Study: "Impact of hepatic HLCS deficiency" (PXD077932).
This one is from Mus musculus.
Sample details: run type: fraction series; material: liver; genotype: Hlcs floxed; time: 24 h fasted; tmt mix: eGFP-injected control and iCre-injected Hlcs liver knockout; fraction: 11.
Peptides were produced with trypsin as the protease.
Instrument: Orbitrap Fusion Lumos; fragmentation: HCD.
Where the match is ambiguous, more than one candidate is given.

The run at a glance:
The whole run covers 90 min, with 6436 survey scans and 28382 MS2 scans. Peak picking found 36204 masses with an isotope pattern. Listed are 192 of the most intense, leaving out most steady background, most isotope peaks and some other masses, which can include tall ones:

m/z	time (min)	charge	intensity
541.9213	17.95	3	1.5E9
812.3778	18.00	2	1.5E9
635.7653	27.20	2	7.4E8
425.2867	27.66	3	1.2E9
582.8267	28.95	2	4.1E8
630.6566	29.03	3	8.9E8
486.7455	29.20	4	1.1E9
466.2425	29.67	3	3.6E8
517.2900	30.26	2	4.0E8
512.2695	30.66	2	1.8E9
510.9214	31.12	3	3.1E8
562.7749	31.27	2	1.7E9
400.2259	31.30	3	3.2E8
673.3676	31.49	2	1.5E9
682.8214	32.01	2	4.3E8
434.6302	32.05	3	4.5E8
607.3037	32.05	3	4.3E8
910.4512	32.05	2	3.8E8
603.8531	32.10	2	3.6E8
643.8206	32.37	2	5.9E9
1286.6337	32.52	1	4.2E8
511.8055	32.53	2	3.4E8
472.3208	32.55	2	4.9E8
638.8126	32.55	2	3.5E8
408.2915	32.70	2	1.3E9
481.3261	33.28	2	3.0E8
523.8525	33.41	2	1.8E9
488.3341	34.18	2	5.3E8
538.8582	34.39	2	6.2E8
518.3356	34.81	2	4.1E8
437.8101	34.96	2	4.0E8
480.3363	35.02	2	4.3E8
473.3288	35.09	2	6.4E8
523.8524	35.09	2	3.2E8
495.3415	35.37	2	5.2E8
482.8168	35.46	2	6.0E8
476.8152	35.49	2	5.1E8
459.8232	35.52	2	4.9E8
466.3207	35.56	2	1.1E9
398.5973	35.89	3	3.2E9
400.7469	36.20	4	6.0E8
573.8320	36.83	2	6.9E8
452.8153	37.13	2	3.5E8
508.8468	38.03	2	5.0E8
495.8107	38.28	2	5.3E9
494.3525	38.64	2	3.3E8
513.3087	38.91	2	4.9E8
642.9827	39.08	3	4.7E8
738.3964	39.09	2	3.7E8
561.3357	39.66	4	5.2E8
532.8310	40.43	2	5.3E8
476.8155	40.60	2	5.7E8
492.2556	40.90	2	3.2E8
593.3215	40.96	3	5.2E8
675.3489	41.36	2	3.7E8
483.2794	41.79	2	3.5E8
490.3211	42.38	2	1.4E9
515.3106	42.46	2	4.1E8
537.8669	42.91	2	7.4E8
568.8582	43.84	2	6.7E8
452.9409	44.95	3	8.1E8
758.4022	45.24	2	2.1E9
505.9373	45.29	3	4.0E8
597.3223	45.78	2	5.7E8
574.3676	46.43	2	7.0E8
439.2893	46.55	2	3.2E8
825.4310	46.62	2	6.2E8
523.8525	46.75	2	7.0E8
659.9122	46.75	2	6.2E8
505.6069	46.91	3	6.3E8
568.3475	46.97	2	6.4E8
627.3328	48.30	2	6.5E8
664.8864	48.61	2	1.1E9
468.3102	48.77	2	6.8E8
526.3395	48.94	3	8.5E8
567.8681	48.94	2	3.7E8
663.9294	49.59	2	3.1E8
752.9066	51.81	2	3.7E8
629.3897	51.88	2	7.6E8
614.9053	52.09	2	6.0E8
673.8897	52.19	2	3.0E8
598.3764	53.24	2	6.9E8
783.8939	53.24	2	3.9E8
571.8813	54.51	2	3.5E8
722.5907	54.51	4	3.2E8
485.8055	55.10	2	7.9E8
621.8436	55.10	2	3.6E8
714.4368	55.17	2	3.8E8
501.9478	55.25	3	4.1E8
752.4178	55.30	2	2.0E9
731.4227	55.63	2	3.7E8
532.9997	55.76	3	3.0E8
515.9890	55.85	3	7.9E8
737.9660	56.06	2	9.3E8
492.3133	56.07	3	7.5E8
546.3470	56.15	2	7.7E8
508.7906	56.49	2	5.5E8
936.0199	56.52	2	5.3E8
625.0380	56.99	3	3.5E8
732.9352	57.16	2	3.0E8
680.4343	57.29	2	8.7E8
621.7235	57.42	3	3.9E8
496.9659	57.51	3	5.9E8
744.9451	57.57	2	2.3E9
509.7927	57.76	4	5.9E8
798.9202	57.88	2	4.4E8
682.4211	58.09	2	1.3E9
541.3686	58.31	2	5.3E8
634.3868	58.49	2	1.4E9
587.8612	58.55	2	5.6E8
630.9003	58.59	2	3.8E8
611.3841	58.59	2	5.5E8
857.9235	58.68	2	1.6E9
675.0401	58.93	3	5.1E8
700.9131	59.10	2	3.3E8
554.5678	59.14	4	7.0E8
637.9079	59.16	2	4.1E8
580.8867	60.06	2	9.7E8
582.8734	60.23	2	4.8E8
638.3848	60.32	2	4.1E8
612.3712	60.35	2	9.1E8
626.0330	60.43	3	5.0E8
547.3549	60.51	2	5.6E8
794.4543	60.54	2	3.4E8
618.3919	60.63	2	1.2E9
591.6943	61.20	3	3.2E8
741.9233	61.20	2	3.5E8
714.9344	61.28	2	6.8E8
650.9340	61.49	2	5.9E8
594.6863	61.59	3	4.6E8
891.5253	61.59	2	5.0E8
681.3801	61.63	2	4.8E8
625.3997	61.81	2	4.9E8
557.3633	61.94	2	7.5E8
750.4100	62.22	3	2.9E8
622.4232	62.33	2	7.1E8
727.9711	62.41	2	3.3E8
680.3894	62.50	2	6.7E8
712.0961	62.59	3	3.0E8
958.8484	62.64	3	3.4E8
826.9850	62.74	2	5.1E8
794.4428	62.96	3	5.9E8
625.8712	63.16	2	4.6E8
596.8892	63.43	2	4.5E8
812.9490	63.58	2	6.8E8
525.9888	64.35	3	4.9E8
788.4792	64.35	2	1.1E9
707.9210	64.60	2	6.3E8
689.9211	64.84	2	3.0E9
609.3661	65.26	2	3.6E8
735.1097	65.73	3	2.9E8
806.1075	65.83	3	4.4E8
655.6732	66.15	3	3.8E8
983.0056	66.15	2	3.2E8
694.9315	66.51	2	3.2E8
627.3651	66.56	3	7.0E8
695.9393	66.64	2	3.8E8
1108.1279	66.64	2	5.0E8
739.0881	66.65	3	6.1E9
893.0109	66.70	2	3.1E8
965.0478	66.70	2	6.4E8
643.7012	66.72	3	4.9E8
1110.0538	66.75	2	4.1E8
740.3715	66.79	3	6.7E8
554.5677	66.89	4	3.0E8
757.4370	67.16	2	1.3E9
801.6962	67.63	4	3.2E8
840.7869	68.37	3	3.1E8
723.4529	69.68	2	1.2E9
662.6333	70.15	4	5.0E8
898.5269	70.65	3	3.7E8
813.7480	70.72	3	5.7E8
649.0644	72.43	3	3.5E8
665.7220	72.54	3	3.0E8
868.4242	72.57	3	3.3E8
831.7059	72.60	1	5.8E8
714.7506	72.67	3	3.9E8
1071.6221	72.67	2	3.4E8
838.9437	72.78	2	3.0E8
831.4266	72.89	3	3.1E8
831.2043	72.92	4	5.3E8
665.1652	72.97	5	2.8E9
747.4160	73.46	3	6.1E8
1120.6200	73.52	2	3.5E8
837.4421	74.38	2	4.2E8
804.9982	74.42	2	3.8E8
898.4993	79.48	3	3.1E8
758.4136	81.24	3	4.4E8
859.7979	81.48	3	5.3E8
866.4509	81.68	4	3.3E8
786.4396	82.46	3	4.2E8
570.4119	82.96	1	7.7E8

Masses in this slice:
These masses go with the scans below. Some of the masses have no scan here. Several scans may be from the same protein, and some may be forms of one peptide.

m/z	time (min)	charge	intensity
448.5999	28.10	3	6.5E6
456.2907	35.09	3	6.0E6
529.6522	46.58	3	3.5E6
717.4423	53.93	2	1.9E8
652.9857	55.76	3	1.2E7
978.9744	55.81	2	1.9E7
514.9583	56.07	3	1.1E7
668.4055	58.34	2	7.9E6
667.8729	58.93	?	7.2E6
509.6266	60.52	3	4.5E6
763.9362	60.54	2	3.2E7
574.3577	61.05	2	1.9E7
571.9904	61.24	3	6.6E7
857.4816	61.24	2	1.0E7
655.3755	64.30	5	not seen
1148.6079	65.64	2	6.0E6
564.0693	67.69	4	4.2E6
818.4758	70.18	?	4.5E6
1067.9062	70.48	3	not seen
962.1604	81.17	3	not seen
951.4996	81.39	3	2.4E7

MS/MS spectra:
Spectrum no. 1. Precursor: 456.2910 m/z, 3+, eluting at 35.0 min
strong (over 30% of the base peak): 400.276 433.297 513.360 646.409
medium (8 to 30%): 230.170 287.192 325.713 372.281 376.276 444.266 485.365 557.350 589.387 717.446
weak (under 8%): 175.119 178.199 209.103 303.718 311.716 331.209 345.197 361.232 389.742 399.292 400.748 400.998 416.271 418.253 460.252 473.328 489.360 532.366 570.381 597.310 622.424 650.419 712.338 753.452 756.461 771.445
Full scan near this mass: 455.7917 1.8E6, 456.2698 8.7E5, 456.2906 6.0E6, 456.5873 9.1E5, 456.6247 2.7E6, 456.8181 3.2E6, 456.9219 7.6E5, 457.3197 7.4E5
Assigned peaks:
- 209.103: HA internal
- 230.170: intact tag
- 287.192: b1
- 325.713: b4(2+)
- 361.232: b5(2+)
- 372.281: a2
- 376.276: y1
- 389.742: b6(2+)
- 400.276: b2
- 416.271: y2-17
- 418.253: b7(2+)
- 433.297: y2
- 485.365: a3
- 513.360: b3
- 532.366: y3
- 589.387: y4
- 622.424: a4
- 646.409: y5
- 650.419: b4
- 717.446: y6
Matches:
  (tmt)-GIIHAGGVGK(tmt)	near certain, 99%
Protein: Dimethylglycine dehydrogenase, mitochondrial (Dmgdh, Q9DBT9)

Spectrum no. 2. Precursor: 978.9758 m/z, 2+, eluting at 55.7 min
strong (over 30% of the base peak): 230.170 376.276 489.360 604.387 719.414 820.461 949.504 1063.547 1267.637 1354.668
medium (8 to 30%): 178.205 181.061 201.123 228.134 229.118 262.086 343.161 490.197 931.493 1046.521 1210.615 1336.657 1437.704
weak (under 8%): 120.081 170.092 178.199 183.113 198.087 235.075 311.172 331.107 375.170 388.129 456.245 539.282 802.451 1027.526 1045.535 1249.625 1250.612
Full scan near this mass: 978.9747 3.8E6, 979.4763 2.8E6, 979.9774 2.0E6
Assigned peaks:
- 120.081: imm(F)
- 201.123: a2
- 228.134: IN internal
- 229.118: b2
- 230.170: intact tag
- 235.075: M(ox)S internal
- 262.086: NM(ox) internal
- 343.161: DIN internal
- 375.170: INM(ox) internal
- 376.276: y1
- 456.245: b4
- 489.360: y2
- 490.197: DINM(ox) internal
- 539.282: b5-64
- 604.387: y3
- 719.414: y4
- 802.451: y5-18
- 820.461: y5
- 931.493: y6-18
- 949.504: y6
- 1045.535: y7-18
- 1046.521: y7-17
- 1063.547: y7
- 1210.615: y8
- 1249.625: y9-18
- 1250.612: y9-17
- 1267.637: y9
- 1336.657: y10-18
- 1354.668: y10
- 1437.704: y11-64
Matches:
  IDINM(ox)SGFNETDDLK(tmt)	near certain, 99%
Protein: Plastin-3 (Pls3, Q99K51)

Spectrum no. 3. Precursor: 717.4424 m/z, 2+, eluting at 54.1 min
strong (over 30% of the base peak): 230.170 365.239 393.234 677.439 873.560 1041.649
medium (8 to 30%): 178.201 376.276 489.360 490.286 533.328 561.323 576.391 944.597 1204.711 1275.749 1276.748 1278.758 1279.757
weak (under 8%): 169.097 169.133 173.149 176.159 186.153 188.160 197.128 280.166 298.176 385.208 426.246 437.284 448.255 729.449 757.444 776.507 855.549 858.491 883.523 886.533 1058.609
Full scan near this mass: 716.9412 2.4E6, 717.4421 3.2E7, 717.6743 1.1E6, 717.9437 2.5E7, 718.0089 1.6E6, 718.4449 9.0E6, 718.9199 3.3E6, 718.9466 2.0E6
Assigned peaks:
- 169.097: PA internal
- 169.133: PV-28 internal
- 197.128: PV internal
- 230.170: intact tag
- 280.166: PVT-18 internal
- 298.176: PVT internal
- 365.239: a1
- 376.276: y1
- 385.208: PVTS internal
- 393.234: b1
- 437.284: y6(2+)
- 489.360: y2
- 490.286: b2
- 533.328: a3
- 561.323: b3
- 576.391: y3
- 677.439: y4
- 729.449: a5
- 757.444: b5
- 776.507: y5
- 855.549: y6-18
- 858.491: b6
- 873.560: y6
- 944.597: y7
- 1041.649: y8
- 1058.609: b8
Matches:
  (tmt)-YPAPVTSLK(tmt)	near certain, 99%
Protein: Dimethylglycine dehydrogenase, mitochondrial (Dmgdh, Q9DBT9)

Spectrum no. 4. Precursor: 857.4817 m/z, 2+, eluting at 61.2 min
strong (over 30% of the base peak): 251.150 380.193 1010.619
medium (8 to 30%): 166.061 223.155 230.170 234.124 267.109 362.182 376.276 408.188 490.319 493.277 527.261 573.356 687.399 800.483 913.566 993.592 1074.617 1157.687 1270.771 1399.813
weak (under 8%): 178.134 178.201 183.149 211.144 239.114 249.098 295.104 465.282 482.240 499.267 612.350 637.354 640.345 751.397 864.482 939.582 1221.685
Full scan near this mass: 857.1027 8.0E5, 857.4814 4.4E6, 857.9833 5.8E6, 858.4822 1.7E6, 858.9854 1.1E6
Assigned peaks:
- 183.149: PL-28 internal
- 211.144: PL internal
- 223.155: a2
- 230.170: intact tag
- 239.114: HE-28 internal
- 249.098: HE-18 internal
- 251.150: b2
- 267.109: HE internal
- 362.182: b3-18
- 376.276: y1
- 380.193: b3
- 465.282: a4
- 490.319: y2
- 493.277: b4
- 527.261: HELF internal
- 573.356: y3-64
- 612.350: a5
- 637.354: y3
- 640.345: b5
- 687.399: y4-64
- 751.397: y4
- 800.483: y5-64
- 864.482: y5
- 913.566: y6-64
- 1010.619: y7-64
- 1074.617: y7
- 1157.687: y8-64
- 1221.685: y8
- 1270.771: y9-64
- 1399.813: y10-64
Matches:
  IHELFPLLNM(ox)NK(tmt)	near certain, 99%
Protein: Dimethylglycine dehydrogenase, mitochondrial (Dmgdh, Q9DBT9)

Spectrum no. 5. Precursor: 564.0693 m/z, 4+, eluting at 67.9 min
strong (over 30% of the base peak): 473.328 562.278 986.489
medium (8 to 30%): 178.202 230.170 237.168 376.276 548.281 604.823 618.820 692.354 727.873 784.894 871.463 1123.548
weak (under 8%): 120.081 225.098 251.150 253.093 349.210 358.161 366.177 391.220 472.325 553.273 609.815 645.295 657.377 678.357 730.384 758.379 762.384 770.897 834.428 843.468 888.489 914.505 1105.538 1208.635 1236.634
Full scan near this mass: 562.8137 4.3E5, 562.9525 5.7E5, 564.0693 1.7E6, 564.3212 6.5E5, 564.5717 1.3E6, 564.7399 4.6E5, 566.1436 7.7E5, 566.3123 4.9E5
Assigned peaks:
- 120.081: imm(F)
- 225.098: DH-28 internal
- 230.170: intact tag
- 237.168: y2(2+)
- 251.150: HL internal
- 253.093: DH internal
- 366.177: LDH internal
- 376.276: y1
- 473.328: y2
- 553.273: b10-18(2+)
- 562.278: b10(2+)
- 609.815: b11-18(2+)
- 618.820: b11(2+)
- 645.295: b6
- 692.354: b12(2+)
- 727.873: b13(2+)
- 730.384: a7
- 758.379: b7
- 784.894: b14(2+)
- 834.428: b15(2+)
- 843.468: a8
- 871.463: b8
- 986.489: b9
- 1105.538: b10-18
- 1123.548: b10
- 1208.635: a11
- 1236.634: b11
Matches:
  GRDSTQLLDHLFANVIPK(tmt)	near certain, 99%
Protein: Dimethylglycine dehydrogenase, mitochondrial (Dmgdh, Q9DBT9)

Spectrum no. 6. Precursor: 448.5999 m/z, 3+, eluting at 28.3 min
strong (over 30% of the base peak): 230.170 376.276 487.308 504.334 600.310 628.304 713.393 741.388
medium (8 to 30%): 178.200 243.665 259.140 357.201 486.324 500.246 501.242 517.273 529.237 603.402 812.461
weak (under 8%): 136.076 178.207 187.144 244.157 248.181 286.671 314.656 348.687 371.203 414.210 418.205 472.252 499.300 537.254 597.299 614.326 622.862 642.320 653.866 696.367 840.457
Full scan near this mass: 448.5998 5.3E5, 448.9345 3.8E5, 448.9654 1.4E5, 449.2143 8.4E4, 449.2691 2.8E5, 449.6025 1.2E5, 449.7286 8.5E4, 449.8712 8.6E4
Assigned peaks:
- 230.170: intact tag
- 244.157: y2-17(2+)
- 314.656: b5(2+)
- 371.203: b3
- 376.276: y1
- 414.210: REQ internal
- 472.252: a4
- 486.324: y2-18
- 487.308: y2-17
- 500.246: b4
- 504.334: y2
- 529.237: DREQ internal
- 600.310: a5
- 603.402: y3
- 622.862: y8(2+)
- 628.304: b5
- 713.393: a6
- 741.388: b6
- 812.461: a7
- 840.457: b7
Matches:
  VDREQLVQK(tmt)	near certain, 99%
Protein: 14-3-3 protein gamma (Ywhag, P61982)

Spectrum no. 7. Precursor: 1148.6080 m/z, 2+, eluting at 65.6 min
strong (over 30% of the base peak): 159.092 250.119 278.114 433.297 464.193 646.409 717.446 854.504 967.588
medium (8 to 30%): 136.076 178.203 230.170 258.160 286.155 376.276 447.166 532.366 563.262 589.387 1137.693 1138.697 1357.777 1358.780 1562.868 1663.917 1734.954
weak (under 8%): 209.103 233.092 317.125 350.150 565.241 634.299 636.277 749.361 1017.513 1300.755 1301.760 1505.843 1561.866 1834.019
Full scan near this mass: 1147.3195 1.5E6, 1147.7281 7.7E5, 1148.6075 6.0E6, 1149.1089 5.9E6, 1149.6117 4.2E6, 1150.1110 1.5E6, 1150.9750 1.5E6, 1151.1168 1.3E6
Compared with scan 1, this peptide measures about 929.35 Da heavier. The peaks in common include scan 1's y1, y2, y3, y4, y5 and y6.
Assigned peaks:
- 136.076: imm(Y)
- 159.092: imm(W)
- 209.103: HA internal
- 230.170: intact tag
- 250.119: a2
- 258.160: WV-28 internal
- 278.114: b2
- 286.155: WV internal
- 350.150: YW internal
- 376.276: y1
- 433.297: y2
- 447.166: b3-17
- 464.193: b3
- 532.366: y3
- 563.262: b4
- 589.387: y4
- 634.299: b5
- 646.409: y5
- 717.446: y6
- 854.504: y7
- 967.588: y8
- 1137.693: y10
- 1138.697: y10+i
- 1300.755: y11
- 1301.760: y11+i
- 1357.777: y12
- 1358.780: y12+i
- 1561.866: y14
Matches:
  NYWVATGFGYGIIHAGGVGK(tmt)	near certain, 99%
Protein: Dimethylglycine dehydrogenase, mitochondrial (Dmgdh, Q9DBT9)

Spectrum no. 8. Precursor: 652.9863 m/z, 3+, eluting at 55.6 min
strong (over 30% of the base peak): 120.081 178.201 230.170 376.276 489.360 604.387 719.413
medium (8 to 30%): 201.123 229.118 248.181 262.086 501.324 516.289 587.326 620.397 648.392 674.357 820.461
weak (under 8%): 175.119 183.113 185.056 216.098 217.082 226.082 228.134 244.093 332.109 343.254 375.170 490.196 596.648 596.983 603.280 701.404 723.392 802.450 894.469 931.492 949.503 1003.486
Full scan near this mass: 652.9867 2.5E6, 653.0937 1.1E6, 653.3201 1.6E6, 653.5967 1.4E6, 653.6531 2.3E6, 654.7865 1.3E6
Same neutral mass as scan 2, at another charge and at about the same time. Recurring here: scan 2's b2, y1, y2, y3, y4, y5 and y6.
Assigned peaks:
- 120.081: imm(F)
- 201.123: a2
- 216.098: NE-28 internal
- 217.082: TD internal
- 226.082: NE-18 internal
- 228.134: IN internal
- 229.118: b2
- 230.170: intact tag
- 244.093: NE internal
- 262.086: NM(ox) internal
- 332.109: TDD internal
- 375.170: INM(ox) internal
- 376.276: y1
- 489.360: y2
- 490.196: DINM(ox) internal
- 603.280: b5
- 604.387: y3
- 701.404: y4-18
- 719.413: y4
- 802.450: y5-18
- 820.461: y5
- 931.492: y6-18
- 949.503: y6
Matches:
  IDINM(ox)SGFNETDDLK(tmt)	near certain, 99%
Protein: Plastin-3 (Pls3, Q99K51)

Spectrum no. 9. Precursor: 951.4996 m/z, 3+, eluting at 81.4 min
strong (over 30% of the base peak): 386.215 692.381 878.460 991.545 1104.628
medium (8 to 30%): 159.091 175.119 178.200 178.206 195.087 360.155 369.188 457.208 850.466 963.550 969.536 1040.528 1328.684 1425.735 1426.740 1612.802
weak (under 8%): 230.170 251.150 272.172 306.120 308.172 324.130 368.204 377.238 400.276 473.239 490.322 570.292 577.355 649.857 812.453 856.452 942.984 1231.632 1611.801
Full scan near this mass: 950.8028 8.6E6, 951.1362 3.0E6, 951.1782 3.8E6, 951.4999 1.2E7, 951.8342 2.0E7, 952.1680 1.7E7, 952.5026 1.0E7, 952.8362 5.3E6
Assigned peaks:
- 159.091: imm(W)
- 175.119: y1
- 195.087: HG internal
- 230.170: intact tag
- 251.150: LH internal
- 306.120: HGE-18 internal
- 308.172: LHG internal
- 324.130: HGE internal
- 360.155: PFD internal
- 368.204: y3-18
- 369.188: y3-17
- 377.238: b1
- 386.215: y3
- 457.208: PPFD internal
- 473.239: PFDL internal
- 490.322: b2
- 570.292: PPFDL internal
- 577.355: b3
- 649.857: b9(2+)
- 692.381: b4
- 850.466: a5
- 856.452: y7
- 878.460: b5
- 963.550: a6
- 969.536: y8
- 991.545: b6
- 1104.628: b7
- 1231.632: y10
- 1328.684: y11
- 1425.735: y12
- 1426.740: p(2+)
- 1611.801: y14
- 1612.802: y14+i
Matches:
  (tmt)-FLSDWILHGEPPFDLIELDPNR	near certain, 99%
Protein: Dimethylglycine dehydrogenase, mitochondrial (Dmgdh, Q9DBT9)

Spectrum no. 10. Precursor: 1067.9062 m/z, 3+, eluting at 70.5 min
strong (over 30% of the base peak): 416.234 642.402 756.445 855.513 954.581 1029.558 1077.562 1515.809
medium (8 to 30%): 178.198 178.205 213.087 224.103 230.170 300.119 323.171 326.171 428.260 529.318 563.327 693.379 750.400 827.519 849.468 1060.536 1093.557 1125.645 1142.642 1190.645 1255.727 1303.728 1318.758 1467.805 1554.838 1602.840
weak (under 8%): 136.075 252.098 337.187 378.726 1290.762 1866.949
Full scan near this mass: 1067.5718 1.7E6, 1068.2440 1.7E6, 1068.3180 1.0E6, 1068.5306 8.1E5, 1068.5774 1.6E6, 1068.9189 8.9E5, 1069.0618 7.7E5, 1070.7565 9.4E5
Assigned peaks:
- 136.075: imm(Y)
- 213.087: PD internal
- 230.170: intact tag
- 300.119: SPD internal
- 326.171: PDI internal
- 416.234: b2
- 529.318: b3
- 642.402: b4
- 693.379: y6
- 750.400: y7
- 756.445: b5
- 827.519: a6
- 849.468: y8
- 855.513: b6
- 954.581: b7
- 1060.536: y10-17
- 1077.562: y10
- 1125.645: b9
- 1190.645: y11
- 1303.728: y12
- 1318.758: b11-17
- 1515.809: y14
- 1602.840: y15
- 1866.949: y17
Matches:
  (tmt)-ADIINVVNGPITYSPDILPMVGPHQGVR	very likely, 90%
Protein: Dimethylglycine dehydrogenase, mitochondrial (Dmgdh, Q9DBT9)

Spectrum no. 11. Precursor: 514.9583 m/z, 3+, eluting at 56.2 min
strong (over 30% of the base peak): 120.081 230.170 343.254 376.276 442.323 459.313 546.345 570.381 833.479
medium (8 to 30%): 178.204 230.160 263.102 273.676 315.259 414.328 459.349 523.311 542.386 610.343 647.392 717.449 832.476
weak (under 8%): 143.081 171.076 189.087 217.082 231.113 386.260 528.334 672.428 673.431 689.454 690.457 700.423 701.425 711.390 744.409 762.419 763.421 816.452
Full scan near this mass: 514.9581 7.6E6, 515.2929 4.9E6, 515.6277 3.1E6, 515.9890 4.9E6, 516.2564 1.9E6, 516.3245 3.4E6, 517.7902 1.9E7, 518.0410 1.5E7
Assigned peaks:
- 120.081: imm(F)
- 171.076: TS-18 internal
- 189.087: TS internal
- 217.082: DT internal
- 230.170: intact tag
- 263.102: FD internal
- 315.259: a1
- 343.254: b1
- 376.276: y1
- 414.328: a2
- 442.323: b2
- 459.313: y2-64
- 523.311: y2
- 542.386: a3
- 546.345: y3-64
- 570.381: b3
- 610.343: y3
- 647.392: y4-64
- 689.454: a4
- 700.423: b4-17
- 711.390: y4
- 717.449: b4
- 762.419: y5-64
- 832.476: b5
Matches:
  (tmt)-LVQFDTSM(ox)K(tmt)	near certain, 99%
Protein: Mitochondrial amidoxime reducing component 2 (Mtarc2, Q922Q1)

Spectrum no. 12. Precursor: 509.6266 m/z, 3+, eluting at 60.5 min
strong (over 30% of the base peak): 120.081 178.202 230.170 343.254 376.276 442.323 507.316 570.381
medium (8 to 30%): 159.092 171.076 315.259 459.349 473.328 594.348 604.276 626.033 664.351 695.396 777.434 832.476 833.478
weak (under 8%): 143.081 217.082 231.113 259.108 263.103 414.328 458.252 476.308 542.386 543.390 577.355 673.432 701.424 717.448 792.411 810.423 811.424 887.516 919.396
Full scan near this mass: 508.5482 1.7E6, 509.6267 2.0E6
Compared with scan 11, this peptide measures about 16.00 Da lighter. Shared peaks include that scan's b1, b2, b3, b4, b5 and y1. Shifted by that mass: scan 11's y2 to 507.316, y3 to 594.348, y4 to 695.396.
Assigned peaks:
- 120.081: imm(F)
- 217.082: DT internal
- 230.170: intact tag
- 263.103: FD internal
- 315.259: a1
- 343.254: b1
- 376.276: y1
- 414.328: a2
- 442.323: b2
- 507.316: y2
- 542.386: a3
- 570.381: b3
- 594.348: y3
- 695.396: y4
- 717.448: b4
- 792.411: y5-18
- 810.423: y5
- 832.476: b5
Matches:
  (tmt)-LVQFDTSMK(tmt)	near certain, 99%
Protein: Mitochondrial amidoxime reducing component 2 (Mtarc2, Q922Q1)

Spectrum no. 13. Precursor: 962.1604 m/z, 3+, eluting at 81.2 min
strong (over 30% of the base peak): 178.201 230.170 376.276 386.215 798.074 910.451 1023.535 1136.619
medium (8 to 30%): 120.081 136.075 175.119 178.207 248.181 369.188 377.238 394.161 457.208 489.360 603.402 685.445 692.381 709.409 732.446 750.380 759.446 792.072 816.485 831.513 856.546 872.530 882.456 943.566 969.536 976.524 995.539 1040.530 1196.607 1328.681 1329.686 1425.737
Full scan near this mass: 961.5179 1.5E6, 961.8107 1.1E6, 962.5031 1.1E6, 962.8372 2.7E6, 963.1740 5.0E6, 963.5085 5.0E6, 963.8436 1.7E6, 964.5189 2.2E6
Assigned peaks:
- 120.081: imm(F)
- 175.119: y1
- 230.170: intact tag
- 369.188: y3-17
- 377.238: b1
- 386.215: y3
- 457.208: PPFD internal
- 692.381: b4
- 882.456: a5
- 910.451: b5
- 969.536: y8
- 995.539: a6
- 1023.535: b6
- 1136.619: b7
- 1328.681: y11
- 1329.686: y11+i
- 1425.737: y12
Matches:
  (tmt)-FLSDW(diox)ILHGEPPFDLIELDPNR	toss-up, 40%
Protein: Dimethylglycine dehydrogenase, mitochondrial (Dmgdh, Q9DBT9), if the peptide is right

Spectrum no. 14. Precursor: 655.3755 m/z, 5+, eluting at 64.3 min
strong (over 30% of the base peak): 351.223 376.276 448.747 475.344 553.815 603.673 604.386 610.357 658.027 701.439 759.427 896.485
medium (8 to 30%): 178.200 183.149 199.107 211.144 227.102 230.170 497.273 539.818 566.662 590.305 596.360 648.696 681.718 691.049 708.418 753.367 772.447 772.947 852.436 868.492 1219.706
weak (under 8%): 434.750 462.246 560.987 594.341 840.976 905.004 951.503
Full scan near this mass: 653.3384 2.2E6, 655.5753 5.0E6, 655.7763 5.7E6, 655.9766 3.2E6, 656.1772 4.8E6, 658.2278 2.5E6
Assigned peaks:
- 183.149: PL-28 internal
- 199.107: PE-28 internal
- 211.144: PL internal
- 227.102: PE internal
- 230.170: intact tag
- 351.223: y4(2+)
- 376.276: y1
- 448.747: b6(2+)
- 462.246: PVQH internal
- 475.344: y2
- 497.273: b7(2+)
- 553.815: b8(2+)
- 560.987: b13(3+)
- 590.305: PVQHQ internal
- 603.673: b14(3+)
- 604.386: y3
- 610.357: b9(2+)
- 658.027: b15(3+)
- 691.049: b16(3+)
- 701.439: y4
- 708.418: b11(2+)
- 753.367: PVQHQY internal
- 759.427: b5
- 772.447: b12(2+)
- 772.947: b12(2+)+i
- 840.976: b13(2+)
- 868.492: a6
- 896.485: b6
- 905.004: b14(2+)
- 1219.706: b9
Matches:
  (tmt)-MIGLDHPLIPVQHQYVVTSTIPEVK(tmt)	near certain, 99%
Protein: Dimethylglycine dehydrogenase, mitochondrial (Dmgdh, Q9DBT9)

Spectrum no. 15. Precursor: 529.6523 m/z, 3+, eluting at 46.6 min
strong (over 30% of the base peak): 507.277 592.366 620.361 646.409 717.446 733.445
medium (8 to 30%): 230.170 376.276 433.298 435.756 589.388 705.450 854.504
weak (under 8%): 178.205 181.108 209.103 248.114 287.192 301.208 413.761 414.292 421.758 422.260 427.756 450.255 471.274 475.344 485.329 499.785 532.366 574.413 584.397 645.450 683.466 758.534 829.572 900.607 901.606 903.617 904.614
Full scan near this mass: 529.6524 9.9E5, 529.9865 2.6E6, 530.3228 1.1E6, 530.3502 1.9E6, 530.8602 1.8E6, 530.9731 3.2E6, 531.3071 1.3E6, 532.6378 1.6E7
Compared with scan 1, the neutral mass is about 220.08 Da heavier. The peaks in common include scan 1's b1, y1, y2, y3, y4, y5 and y6. Shifted by that mass, divided by the ion's charge: scan 1's b2 to 620.361 (b4 here), b3 to 733.445 (b5 here), b4(2+) to 435.756 (b6(2+) here), b5(2+) to 471.274 (b7(2+) here), b6(2+) to 499.785 (b8(2+) here).
Assigned peaks:
- 181.108: HA-28 internal
- 209.103: HA internal
- 230.170: intact tag
- 287.192: b1
- 376.276: y1
- 422.260: a2
- 427.756: y7(2+)
- 433.298: y2
- 435.756: b6(2+)
- 450.255: b2
- 471.274: b7(2+)
- 499.785: b8(2+)
- 507.277: b3
- 532.366: y3
- 589.388: y4
- 592.366: a4
- 620.361: b4
- 646.409: y5
- 705.450: a5
- 717.446: y6
- 733.445: b5
- 854.504: y7
Matches:
  (tmt)-GYGIIHAGGVGK(tmt)	near certain, 99%
Protein: Dimethylglycine dehydrogenase, mitochondrial (Dmgdh, Q9DBT9)

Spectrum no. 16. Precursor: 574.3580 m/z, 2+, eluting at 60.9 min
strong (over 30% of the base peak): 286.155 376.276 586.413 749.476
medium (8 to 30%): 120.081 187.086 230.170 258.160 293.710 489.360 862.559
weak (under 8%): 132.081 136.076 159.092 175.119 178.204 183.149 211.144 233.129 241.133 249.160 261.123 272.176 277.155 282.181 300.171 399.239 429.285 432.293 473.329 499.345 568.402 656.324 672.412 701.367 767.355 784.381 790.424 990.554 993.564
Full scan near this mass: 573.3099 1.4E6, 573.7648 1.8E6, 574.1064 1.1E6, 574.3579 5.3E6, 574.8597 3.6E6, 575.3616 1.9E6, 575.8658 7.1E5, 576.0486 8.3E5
Assigned peaks:
- 136.076: imm(Y)
- 159.092: imm(W)
- 183.149: PI-28 internal
- 211.144: PI internal
- 230.170: intact tag
- 233.129: YP-28 internal
- 249.160: IY-28 internal
- 258.160: a2
- 261.123: YP internal
- 272.176: WI-28 internal
- 277.155: IY internal
- 286.155: b2
- 300.171: WI internal
- 376.276: y1
- 399.239: b3
- 489.360: y2
- 568.402: y3-18
- 586.413: y3
- 749.476: y4
- 862.559: y5
Matches:
  VWIYPIK(tmt)	near certain, 99%
Protein: Mitochondrial amidoxime reducing component 2 (Mtarc2, Q922Q1)

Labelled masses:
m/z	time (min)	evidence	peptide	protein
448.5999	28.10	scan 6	VDREQLVQK(tmt)	Ywhag
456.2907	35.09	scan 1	(tmt)-GIIHAGGVGK(tmt)	Dmgdh
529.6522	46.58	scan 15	(tmt)-GYGIIHAGGVGK(tmt)	Dmgdh
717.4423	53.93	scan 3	(tmt)-YPAPVTSLK(tmt)	Dmgdh
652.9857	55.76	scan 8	IDINM(ox)SGFNETDDLK(tmt)	Pls3
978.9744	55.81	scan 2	IDINM(ox)SGFNETDDLK(tmt)	Pls3
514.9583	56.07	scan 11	(tmt)-LVQFDTSM(ox)K(tmt)	Mtarc2
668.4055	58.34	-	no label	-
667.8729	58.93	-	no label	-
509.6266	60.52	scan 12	(tmt)-LVQFDTSMK(tmt)	Mtarc2
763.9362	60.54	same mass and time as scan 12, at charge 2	(tmt)-LVQFDTSMK(tmt)	Mtarc2
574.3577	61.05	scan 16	VWIYPIK(tmt)	Mtarc2
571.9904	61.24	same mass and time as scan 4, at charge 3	IHELFPLLNM(ox)NK(tmt)	Dmgdh
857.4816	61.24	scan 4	IHELFPLLNM(ox)NK(tmt)	Dmgdh
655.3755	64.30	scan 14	(tmt)-MIGLDHPLIPVQHQYVVTSTIPEVK(tmt)	Dmgdh
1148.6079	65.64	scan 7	NYWVATGFGYGIIHAGGVGK(tmt)	Dmgdh
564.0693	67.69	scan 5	GRDSTQLLDHLFANVIPK(tmt)	Dmgdh
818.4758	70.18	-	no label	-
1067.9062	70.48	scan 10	(tmt)-ADIINVVNGPITYSPDILPMVGPHQGVR	Dmgdh
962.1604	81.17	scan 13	(tmt)-FLSDW(diox)ILHGEPPFDLIELDPNR (only a guess)	Dmgdh, if the peptide is right
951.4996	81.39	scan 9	(tmt)-FLSDWILHGEPPFDLIELDPNR	Dmgdh

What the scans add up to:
- Scans 1, 3, 4, 5, 7, 9, 10, 14 and 15: 9 peptides of Dimethylglycine dehydrogenase, mitochondrial (Dmgdh, Q9DBT9). These scans cover residues 162-173, 208-216, 251-275, 355-424 and 537-554 of its 869 residues. Scan 13 may belong here too.
- Scans 11, 12 and 16: 2 peptides of Mitochondrial amidoxime reducing component 2 (Mtarc2, Q922Q1). These scans cover residues 60-66 and 179-187 of its 338 residues.